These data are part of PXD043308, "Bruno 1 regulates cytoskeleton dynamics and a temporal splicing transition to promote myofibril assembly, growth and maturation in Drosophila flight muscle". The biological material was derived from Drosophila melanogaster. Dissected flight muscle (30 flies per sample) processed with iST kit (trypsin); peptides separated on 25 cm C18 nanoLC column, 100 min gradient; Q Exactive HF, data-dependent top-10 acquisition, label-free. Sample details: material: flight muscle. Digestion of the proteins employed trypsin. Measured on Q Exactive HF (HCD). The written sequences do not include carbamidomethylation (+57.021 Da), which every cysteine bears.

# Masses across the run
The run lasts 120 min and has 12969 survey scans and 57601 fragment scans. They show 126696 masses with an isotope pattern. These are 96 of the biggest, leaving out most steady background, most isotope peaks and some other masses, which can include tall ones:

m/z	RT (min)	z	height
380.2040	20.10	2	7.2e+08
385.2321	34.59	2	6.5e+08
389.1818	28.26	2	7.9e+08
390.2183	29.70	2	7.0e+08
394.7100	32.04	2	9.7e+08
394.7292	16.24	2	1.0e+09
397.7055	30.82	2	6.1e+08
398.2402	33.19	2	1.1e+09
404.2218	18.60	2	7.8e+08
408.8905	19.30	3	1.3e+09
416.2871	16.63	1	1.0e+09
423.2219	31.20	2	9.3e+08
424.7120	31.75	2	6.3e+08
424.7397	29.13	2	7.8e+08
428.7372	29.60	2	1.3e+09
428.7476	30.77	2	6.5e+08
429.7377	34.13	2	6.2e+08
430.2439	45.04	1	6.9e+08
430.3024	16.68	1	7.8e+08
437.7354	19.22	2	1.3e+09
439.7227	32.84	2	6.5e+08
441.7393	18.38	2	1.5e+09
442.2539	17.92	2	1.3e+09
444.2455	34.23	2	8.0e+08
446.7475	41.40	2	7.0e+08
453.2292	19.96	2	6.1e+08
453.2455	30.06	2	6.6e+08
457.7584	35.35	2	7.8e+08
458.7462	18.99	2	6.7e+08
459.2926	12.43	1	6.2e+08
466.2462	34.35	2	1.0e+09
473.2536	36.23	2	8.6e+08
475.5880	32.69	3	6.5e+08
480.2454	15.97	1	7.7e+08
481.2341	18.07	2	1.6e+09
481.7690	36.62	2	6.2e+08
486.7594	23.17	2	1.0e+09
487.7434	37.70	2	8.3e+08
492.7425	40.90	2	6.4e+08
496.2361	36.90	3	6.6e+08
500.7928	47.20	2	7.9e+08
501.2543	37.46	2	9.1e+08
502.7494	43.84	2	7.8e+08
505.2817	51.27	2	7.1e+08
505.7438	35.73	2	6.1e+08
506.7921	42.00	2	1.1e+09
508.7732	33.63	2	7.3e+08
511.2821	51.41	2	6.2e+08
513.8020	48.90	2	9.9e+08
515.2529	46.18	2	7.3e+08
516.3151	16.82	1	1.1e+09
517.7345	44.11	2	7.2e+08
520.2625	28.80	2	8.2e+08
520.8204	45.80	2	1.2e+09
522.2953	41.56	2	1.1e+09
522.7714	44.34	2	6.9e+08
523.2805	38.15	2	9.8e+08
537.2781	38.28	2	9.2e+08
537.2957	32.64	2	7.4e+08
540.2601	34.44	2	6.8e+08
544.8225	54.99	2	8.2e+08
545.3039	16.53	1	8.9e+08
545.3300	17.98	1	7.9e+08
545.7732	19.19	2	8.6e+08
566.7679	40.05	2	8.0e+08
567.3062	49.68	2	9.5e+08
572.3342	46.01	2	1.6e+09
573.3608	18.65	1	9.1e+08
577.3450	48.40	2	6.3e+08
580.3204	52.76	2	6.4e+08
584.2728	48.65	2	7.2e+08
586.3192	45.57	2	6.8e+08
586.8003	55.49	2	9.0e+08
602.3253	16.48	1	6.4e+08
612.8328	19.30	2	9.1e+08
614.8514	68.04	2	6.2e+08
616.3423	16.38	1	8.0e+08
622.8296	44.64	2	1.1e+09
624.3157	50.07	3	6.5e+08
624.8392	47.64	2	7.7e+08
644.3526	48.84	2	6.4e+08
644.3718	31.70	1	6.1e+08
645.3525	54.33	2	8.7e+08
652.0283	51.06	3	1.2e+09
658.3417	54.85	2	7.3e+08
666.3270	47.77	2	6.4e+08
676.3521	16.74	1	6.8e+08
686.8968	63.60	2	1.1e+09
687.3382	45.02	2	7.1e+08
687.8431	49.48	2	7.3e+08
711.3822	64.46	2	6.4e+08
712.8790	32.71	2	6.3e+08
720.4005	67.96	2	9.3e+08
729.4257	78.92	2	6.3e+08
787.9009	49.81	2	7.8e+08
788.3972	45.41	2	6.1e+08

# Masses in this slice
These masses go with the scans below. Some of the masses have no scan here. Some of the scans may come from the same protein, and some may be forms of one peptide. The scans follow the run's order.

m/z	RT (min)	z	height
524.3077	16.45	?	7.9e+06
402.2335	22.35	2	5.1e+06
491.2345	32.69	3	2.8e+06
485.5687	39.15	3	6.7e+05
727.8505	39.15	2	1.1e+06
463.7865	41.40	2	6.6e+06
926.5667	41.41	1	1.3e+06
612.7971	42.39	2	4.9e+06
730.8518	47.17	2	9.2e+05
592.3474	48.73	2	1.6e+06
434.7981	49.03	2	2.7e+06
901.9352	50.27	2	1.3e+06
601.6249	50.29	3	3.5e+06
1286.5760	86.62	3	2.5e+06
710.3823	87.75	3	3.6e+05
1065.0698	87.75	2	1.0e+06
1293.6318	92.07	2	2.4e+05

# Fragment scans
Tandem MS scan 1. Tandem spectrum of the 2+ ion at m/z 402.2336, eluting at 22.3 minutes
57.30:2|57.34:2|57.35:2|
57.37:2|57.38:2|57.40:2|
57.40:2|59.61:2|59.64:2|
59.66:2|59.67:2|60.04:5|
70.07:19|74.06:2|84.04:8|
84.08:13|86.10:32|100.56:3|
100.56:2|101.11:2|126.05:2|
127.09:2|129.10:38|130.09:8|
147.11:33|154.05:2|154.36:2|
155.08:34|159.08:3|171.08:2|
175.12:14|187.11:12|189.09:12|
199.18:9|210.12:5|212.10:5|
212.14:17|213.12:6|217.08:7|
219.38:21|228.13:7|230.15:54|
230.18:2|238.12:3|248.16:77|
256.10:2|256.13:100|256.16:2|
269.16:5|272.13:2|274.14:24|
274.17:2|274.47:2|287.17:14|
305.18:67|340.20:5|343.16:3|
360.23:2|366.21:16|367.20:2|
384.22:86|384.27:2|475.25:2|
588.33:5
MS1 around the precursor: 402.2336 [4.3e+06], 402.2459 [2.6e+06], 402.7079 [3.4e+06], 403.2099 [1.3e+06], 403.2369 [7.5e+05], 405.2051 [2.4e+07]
Fragment annotation: -
Proposed peptides: not identified

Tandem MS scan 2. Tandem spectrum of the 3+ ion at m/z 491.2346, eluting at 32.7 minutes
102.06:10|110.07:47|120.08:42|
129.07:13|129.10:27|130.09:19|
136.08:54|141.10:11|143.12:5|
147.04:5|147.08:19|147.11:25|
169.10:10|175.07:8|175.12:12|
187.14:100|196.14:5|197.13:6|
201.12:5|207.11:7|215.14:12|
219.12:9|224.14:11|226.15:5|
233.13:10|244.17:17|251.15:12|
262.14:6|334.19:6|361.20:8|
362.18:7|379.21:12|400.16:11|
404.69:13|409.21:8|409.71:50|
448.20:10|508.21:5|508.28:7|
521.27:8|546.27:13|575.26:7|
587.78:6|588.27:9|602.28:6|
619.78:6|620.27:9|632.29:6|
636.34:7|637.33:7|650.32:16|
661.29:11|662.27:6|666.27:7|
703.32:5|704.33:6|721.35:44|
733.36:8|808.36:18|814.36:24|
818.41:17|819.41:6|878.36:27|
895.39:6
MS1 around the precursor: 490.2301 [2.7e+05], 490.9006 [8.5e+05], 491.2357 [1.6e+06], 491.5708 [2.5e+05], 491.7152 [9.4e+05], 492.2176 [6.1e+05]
Fragment annotation: 147.11 = y(1) +K | 666.27 = y(6) | 878.36 = y(8) +PD | 508.21 = y(9)++ +H | 215.14 = b(2) +TI | 129.10 = y(1)-H2O | 130.09 = y(1)-NH3 | 602.28 = y(6)-CH4SO | 814.36 = y(8)-CH4SO | 619.78 = y(11)-H2O++ | 620.27 = y(11)-NH3++ | 197.13 = b(2)-H2O | 187.14 = a(2) | 379.21 = int. QLH | 102.06 = Imm-E | 110.07 = Imm-H
Proposed peptides:
* TIQLHPDGEM(+15.99)GEK via the M+1 peak	75%
* none of these	25%
Source protein: Acylglycerol kinase, mitochondrial (Mulk, Q9VL10), if the peptide is right

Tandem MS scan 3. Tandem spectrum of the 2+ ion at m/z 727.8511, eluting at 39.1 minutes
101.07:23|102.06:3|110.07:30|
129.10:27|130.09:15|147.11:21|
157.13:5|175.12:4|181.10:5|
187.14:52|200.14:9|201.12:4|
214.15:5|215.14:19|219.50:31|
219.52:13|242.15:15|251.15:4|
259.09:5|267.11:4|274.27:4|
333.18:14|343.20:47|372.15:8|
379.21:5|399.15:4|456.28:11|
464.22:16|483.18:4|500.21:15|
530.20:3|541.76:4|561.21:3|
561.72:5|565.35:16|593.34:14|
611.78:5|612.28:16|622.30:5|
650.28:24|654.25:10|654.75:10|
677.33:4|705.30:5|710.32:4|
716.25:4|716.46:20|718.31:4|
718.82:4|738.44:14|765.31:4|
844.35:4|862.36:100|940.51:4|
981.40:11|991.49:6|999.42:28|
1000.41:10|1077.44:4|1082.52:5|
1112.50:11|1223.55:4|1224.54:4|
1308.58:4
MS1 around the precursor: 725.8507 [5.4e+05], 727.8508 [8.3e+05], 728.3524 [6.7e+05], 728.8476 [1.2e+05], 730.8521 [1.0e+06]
Fragment annotation: 147.11 = y(1) +K | 333.18 = y(3) +GE | 464.22 = y(4) +M | 650.28 = y(6) +GE | 765.31 = y(7) +D | 862.36 = y(8) +P | 999.42 = y(9) +H | 500.21 = y(9)++ | 1112.50 = y(10) +L | 677.33 = y(12)++ +IQ | 215.14 = b(2) +TI | 343.20 = b(3) +Q | 456.28 = b(4) +L | 593.34 = b(5) +H | 991.49 = b(9) | 1308.58 = b(12) +MGE | 129.10 = y(1)-H2O | 130.09 = y(1)-NH3 | 844.35 = y(8)-H2O | 611.78 = y(11)-H2O++ | 612.28 = y(11)-NH3++ | 187.14 = a(2) | 565.35 = a(5) | 214.15 = int. IQ-CO | 242.15 = int. IQ | 251.15 = int. LH | 379.21 = int. QLH | 399.15 = int. PDGE | 101.07 = Imm-Q | 102.06 = Imm-E | 110.07 = Imm-H
Proposed peptides:
* TIQLHPDGEMGEK	99%
Source protein: Acylglycerol kinase, mitochondrial (Mulk, Q9VL10)

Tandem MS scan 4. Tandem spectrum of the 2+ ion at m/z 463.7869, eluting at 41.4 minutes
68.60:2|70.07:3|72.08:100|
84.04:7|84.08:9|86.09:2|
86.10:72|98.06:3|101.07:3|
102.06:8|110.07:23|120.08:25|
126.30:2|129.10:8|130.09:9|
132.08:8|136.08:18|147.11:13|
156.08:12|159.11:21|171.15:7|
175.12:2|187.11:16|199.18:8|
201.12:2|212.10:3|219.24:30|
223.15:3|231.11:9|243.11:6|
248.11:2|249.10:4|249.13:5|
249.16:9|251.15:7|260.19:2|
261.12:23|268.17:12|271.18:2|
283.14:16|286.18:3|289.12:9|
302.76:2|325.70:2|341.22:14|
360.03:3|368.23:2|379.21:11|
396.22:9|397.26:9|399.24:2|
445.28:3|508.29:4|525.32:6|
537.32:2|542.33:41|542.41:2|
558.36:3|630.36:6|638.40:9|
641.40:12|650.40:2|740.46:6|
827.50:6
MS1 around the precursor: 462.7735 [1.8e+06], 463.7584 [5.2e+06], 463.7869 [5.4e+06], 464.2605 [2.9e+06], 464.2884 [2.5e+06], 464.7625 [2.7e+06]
Fragment annotation: 147.11 = y(1) +K | 260.19 = y(2) +I | 445.28 = y(4) +NA | 542.33 = y(5) +P | 641.40 = y(6) +V | 740.46 = y(7) +V | 827.50 = y(8) +S | 187.11 = b(2) +VS | 286.18 = b(3) +V | 129.10 = y(1)-H2O | 130.09 = y(1)-NH3 | 268.17 = b(3)-H2O | 159.11 = a(2) | 212.10 = int. PN | 283.14 = int. PNA | 396.22 = int. PNAI | 70.07 = Imm-P | 72.08 = Imm-V | 84.08 = Imm-K-NH3 | 86.10 = Imm-L/I
Proposed peptides:
* VSVVPNAIK	99%
Source protein: Acylglycerol kinase, mitochondrial (Mulk, Q9VL10)

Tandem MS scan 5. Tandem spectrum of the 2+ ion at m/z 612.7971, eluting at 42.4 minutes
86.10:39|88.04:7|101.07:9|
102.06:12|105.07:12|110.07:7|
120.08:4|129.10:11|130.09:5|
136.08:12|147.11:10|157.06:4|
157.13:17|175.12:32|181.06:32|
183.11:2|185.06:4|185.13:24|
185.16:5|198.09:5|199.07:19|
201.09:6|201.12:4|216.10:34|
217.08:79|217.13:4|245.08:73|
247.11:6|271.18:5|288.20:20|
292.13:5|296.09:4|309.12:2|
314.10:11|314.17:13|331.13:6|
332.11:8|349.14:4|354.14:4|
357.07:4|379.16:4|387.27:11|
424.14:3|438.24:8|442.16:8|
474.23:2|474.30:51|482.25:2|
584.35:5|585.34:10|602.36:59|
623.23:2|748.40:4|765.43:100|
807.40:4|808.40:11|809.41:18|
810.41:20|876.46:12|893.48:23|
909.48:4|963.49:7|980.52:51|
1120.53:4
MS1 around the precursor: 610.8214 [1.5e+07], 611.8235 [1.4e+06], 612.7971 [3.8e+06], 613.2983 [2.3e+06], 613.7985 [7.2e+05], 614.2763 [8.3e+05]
Fragment annotation: 175.12 = y(1) +R | 288.20 = y(2) +I | 387.27 = y(3) +V | 474.30 = y(4) +S | 602.36 = y(5) +Q | 765.43 = y(6) +Y | 893.48 = y(7) +Q | 980.52 = y(8) +S | 245.08 = b(2) +DE | 332.11 = b(3) +S | 623.23 = b(5) +QY | 271.18 = y(2)-NH3 | 584.35 = y(5)-H2O | 585.34 = y(5)-NH3 | 748.40 = y(6)-NH3 | 876.46 = y(7)-NH3 | 438.24 = y(7)-H2O++ | 963.49 = y(8)-NH3 | 482.25 = y(8)-NH3++ | 314.10 = b(3)-H2O | 442.16 = b(4)-H2O | 88.04 = a(1) | 217.08 = a(2) | 198.09 = int. SQ-H2O | 216.10 = int. SQ | 292.13 = int. QY | 379.16 = int. SQY | 86.10 = Imm-L/I | 101.07 = Imm-Q | 102.06 = Imm-E | 136.08 = Imm-Y
Proposed peptides:
* DESQYQSVIR	99%
Source protein: Acylglycerol kinase, mitochondrial (Mulk, Q9VL10)

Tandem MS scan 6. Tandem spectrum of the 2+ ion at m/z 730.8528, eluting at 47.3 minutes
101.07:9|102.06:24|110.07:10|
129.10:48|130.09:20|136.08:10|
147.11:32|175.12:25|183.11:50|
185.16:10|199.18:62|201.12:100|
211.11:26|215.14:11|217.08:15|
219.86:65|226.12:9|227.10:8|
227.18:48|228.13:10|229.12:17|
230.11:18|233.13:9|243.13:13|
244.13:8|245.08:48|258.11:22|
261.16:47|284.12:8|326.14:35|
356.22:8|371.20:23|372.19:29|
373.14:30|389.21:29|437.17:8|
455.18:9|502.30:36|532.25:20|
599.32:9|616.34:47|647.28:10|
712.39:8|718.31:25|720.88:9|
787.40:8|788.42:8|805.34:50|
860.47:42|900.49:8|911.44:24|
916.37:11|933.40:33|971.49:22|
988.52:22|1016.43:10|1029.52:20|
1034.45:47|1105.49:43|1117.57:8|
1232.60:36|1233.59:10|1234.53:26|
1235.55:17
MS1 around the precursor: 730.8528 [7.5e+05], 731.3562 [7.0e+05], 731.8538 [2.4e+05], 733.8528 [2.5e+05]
Fragment annotation: 147.11 = y(1) +K | 261.16 = y(2) +N | 389.21 = y(3) +Q | 502.30 = y(4) +I | 616.34 = y(5) +N | 860.47 = y(7) +ML | 988.52 = y(8) +Q | 1117.57 = y(9) +E | 1232.60 = y(10) +D | 229.12 = b(2) +EV | 129.10 = y(1)-H2O | 130.09 = y(1)-NH3 | 244.13 = y(2)-NH3 | 371.20 = y(3)-H2O | 372.19 = y(3)-NH3 | 211.11 = b(2)-H2O | 326.14 = b(3)-H2O | 455.18 = b(4)-H2O | 102.06 = a(1) | 201.12 = a(2) | 373.14 = int. DEQ | 101.07 = Imm-Q
Proposed peptides:
* EVDEQMLNIQNK	90%
Source protein: Tubulin beta-1 chain (betaTub56D, Q24560) (or a close relative)

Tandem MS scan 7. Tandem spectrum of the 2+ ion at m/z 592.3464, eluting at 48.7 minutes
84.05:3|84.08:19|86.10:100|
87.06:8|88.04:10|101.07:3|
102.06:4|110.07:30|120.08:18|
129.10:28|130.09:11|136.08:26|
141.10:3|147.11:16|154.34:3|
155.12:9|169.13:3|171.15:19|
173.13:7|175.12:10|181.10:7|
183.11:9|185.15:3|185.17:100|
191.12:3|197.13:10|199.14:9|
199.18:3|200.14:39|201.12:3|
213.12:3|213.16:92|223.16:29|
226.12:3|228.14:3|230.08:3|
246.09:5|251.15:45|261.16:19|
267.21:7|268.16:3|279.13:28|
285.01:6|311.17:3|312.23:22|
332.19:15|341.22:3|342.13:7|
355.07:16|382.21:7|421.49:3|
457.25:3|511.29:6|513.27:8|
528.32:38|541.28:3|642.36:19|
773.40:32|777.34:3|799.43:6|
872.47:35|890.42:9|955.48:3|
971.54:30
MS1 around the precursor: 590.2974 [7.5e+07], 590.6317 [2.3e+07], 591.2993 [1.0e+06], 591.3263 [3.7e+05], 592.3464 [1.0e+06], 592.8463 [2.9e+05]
Fragment annotation: 147.11 = y(1) +K | 261.16 = y(2) +N | 332.19 = y(3) +A | 528.32 = y(5) +PV | 642.36 = y(6) +N | 773.40 = y(7) +M | 872.47 = y(8) +V | 971.54 = y(9) +V | 213.16 = b(2) +VL | 312.23 = b(3) +V | 129.10 = y(1)-H2O | 130.09 = y(1)-NH3 | 511.29 = y(5)-NH3 | 185.17 = a(2) | 169.13 = int. PV-CO | 171.15 = int. VV-CO | 197.13 = int. PV | 199.14 = int. VV | 246.09 = int. MN | 268.16 = int. PVA | 311.17 = int. NPV | 382.21 = int. NPVA | 84.08 = Imm-K-NH3 | 86.10 = Imm-L/I | 87.06 = Imm-N
Proposed peptides:
* VLVVMNPVANK	99%
Source protein: Acylglycerol kinase, mitochondrial (Mulk, Q9VL10)

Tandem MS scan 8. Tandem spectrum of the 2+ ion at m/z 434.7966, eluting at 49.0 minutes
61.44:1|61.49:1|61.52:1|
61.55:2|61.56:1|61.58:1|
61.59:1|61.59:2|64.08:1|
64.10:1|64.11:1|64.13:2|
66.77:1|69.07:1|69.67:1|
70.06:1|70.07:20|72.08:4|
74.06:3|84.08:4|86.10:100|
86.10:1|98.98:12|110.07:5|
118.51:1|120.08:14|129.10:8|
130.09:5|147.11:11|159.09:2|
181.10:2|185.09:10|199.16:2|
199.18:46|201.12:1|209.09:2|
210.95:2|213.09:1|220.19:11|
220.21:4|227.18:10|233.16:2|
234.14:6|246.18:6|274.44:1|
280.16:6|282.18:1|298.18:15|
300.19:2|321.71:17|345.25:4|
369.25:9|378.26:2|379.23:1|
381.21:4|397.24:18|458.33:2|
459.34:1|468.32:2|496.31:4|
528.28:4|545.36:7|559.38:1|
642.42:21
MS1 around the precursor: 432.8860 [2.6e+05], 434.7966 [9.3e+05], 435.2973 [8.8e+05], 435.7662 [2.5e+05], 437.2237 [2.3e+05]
Fragment annotation: 147.11 = y(1) +K | 246.18 = y(2) +V | 345.25 = y(3) +V | 458.33 = y(4) +L | 545.36 = y(5) +S | 642.42 = y(6) +P | 321.71 = y(6)++ | 378.26 = y(7)++ +L | 227.18 = b(2) +IL | 129.10 = y(1)-H2O | 130.09 = y(1)-NH3 | 369.25 = y(7)-H2O++ | 199.18 = a(2) | 185.09 = int. PS | 201.12 = int. SL | 280.16 = int. LPS-H2O | 282.18 = int. SLV-H2O | 298.18 = int. LPS | 300.19 = int. SLV | 397.24 = int. PSLV | 496.31 = int. PSLVV | 70.07 = Imm-P | 72.08 = Imm-V | 84.08 = Imm-K-NH3 | 86.10 = Imm-L/I
Proposed peptides:
* ILPSLVVK	99%
Source protein: Acylglycerol kinase, mitochondrial (Mulk, Q9VL10)

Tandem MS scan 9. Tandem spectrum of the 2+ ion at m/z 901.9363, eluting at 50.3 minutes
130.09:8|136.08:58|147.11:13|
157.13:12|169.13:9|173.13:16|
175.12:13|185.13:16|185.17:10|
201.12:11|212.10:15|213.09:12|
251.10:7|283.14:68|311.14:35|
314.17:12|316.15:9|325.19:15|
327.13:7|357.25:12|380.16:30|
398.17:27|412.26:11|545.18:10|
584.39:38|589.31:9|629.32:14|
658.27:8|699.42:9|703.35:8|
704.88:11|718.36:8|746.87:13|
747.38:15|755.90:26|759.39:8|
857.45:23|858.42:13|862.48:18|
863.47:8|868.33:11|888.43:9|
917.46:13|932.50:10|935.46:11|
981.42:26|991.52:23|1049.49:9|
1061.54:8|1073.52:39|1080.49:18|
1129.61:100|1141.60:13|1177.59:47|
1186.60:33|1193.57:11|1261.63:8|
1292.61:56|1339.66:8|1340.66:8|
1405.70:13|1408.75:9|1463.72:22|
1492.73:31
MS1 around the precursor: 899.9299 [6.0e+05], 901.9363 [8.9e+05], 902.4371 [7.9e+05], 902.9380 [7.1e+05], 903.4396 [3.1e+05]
Fragment annotation: 147.11 = y(1) +K | 357.25 = y(3) +PI | 584.39 = y(5) +AR | 699.42 = y(6) +D | 862.48 = y(7) +Y | 991.52 = y(8) +E | 1177.59 = y(10) +GE | 1292.61 = y(11) +D | 1405.70 = y(12) +I | 703.35 = y(12)++ | 1492.73 = y(13) +S | 746.87 = y(13)++ | 311.14 = b(2) +FY | 398.17 = b(3) +S | 130.09 = y(1)-NH3 | 380.16 = b(3)-H2O | 283.14 = a(2) | 173.13 = int. SI-CO | 201.12 = int. SI | 251.10 = int. YS | 316.15 = int. SID | 136.08 = Imm-Y
Proposed peptides:
* FYSIDGEEYDARPIK	99%
Source protein: Acylglycerol kinase, mitochondrial (Mulk, Q9VL10)

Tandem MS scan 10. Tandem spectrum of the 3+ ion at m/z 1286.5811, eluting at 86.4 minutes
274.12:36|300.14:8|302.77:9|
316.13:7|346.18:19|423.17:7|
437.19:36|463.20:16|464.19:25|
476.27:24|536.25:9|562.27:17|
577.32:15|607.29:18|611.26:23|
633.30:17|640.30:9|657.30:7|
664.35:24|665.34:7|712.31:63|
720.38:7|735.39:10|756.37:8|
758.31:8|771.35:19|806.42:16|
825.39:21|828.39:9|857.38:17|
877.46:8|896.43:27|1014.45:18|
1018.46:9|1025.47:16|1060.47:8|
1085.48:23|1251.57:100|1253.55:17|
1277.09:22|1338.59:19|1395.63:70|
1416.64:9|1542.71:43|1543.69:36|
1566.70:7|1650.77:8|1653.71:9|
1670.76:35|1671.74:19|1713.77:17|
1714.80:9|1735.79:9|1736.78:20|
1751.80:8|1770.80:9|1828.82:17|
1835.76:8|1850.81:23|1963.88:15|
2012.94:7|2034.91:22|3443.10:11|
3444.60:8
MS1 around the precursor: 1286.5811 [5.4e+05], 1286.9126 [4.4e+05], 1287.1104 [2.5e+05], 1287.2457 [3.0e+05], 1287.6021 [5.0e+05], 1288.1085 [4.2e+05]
Fragment annotation: -
Proposed peptides: unassigned

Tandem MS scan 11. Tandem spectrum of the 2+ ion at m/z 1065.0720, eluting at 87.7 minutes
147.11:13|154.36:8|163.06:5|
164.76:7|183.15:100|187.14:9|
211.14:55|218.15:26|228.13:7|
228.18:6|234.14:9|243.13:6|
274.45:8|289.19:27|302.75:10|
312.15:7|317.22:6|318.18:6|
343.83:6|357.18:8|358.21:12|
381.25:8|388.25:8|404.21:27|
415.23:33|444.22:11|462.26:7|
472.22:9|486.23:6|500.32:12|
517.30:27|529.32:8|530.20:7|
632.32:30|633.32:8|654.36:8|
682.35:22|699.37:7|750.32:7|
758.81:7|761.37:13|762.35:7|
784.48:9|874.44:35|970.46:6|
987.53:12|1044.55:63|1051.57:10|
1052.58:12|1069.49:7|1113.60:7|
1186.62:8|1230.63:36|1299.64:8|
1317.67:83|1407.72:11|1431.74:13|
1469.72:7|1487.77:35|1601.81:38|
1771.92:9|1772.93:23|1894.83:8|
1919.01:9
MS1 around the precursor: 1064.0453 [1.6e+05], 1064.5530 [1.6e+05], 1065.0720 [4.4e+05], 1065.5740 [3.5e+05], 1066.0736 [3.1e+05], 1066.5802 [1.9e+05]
Fragment annotation: 147.11 = y(1) +K | 218.15 = y(2) +A | 289.19 = y(3) +A | 404.21 = y(4) +D | 517.30 = y(5) +I | 632.32 = y(6) +D | 761.37 = y(7) +E | 874.44 = y(8) +L | 987.53 = y(9) +L | 1044.55 = y(10) +G | 1230.63 = y(11) +W | 1317.67 = y(12) +S | 1487.77 = y(14) +GL | 1601.81 = y(15) +N | 1771.92 = y(17) +GL | 1919.01 = y(18) +F | 211.14 = b(2) +PI | 358.21 = b(3) +F | 415.23 = b(4) +G | 699.37 = b(7) +LNG | 1299.64 = y(12)-H2O | 682.35 = b(7)-NH3 | 183.15 = a(2) | 228.13 = int. LN | 243.13 = int. LE
Proposed peptides:
* PIFGLNGLSWGLLEDIDAAK	98%
Source protein: Acylglycerol kinase, mitochondrial (Mulk, Q9VL10)

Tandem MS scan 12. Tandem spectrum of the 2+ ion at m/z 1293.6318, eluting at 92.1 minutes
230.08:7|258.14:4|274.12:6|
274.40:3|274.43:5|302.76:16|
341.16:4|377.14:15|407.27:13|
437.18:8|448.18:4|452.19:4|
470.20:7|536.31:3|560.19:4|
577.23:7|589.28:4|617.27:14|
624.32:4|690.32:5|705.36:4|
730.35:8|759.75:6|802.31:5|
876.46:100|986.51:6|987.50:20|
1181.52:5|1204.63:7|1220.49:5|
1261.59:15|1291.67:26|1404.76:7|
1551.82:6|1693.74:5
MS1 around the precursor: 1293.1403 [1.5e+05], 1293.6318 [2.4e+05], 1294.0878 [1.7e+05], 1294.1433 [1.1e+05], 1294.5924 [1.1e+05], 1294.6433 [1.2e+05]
Fragment annotation: 407.27 = y(3) +FIK | 536.31 = y(4) +E | 876.46 = y(7) +PGW | 1204.63 = y(10) +SLQ | 1291.67 = y(11) +S | 1404.76 = y(12) +I | 1551.82 = y(13) +F | 230.08 = b(2) +DN | 377.14 = b(3) +F | 448.18 = b(4) +A | 577.23 = b(5) +E | 690.32 = b(6) +L | 1181.52 = b(10) | 705.36 = y(5)-NH3 | 986.51 = y(8)-H2O | 987.50 = y(8)-NH3 | 341.16 = int. PGW | 470.20 = int. PGWE | 617.27 = int. PGWEF | 730.35 = int. PGWEFI
Proposed peptides:
* DNFAELESQFISSLQPGWEFIK via the M+1 peak	98%
Source protein: Acylglycerol kinase, mitochondrial (Mulk, Q9VL10)

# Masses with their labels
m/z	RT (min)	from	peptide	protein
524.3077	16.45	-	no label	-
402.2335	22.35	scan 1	no label	-
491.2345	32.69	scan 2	TIQLHPDGEM(+15.99)GEK via the M+1 peak (uncertain)	Mulk, if the peptide is right
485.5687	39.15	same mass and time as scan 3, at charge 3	TIQLHPDGEMGEK	Mulk
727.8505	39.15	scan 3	TIQLHPDGEMGEK	Mulk
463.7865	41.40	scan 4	VSVVPNAIK	Mulk
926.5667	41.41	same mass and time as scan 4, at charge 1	VSVVPNAIK	Mulk
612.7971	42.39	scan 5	DESQYQSVIR	Mulk
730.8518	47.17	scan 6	EVDEQMLNIQNK	betaTub56D (or a close relative)
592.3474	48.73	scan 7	VLVVMNPVANK	Mulk
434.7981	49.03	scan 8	ILPSLVVK	Mulk
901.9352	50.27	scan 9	FYSIDGEEYDARPIK	Mulk
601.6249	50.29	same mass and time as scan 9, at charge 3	FYSIDGEEYDARPIK	Mulk
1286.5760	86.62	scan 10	no label	-
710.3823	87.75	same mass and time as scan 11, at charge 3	PIFGLNGLSWGLLEDIDAAK	Mulk
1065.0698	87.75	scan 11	PIFGLNGLSWGLLEDIDAAK	Mulk
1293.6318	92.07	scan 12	DNFAELESQFISSLQPGWEFIK via the M+1 peak	Mulk

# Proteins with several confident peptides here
- Scans 3, 4, 5, 7, 8, 9, 11 and 12: 8 peptides of Acylglycerol kinase, mitochondrial (Mulk, Q9VL10). These scans cover residues 57-67, 180-189, 205-224, 328-349, 359-366 and 369-405 of its 408 residues. Scan 2 may belong here too.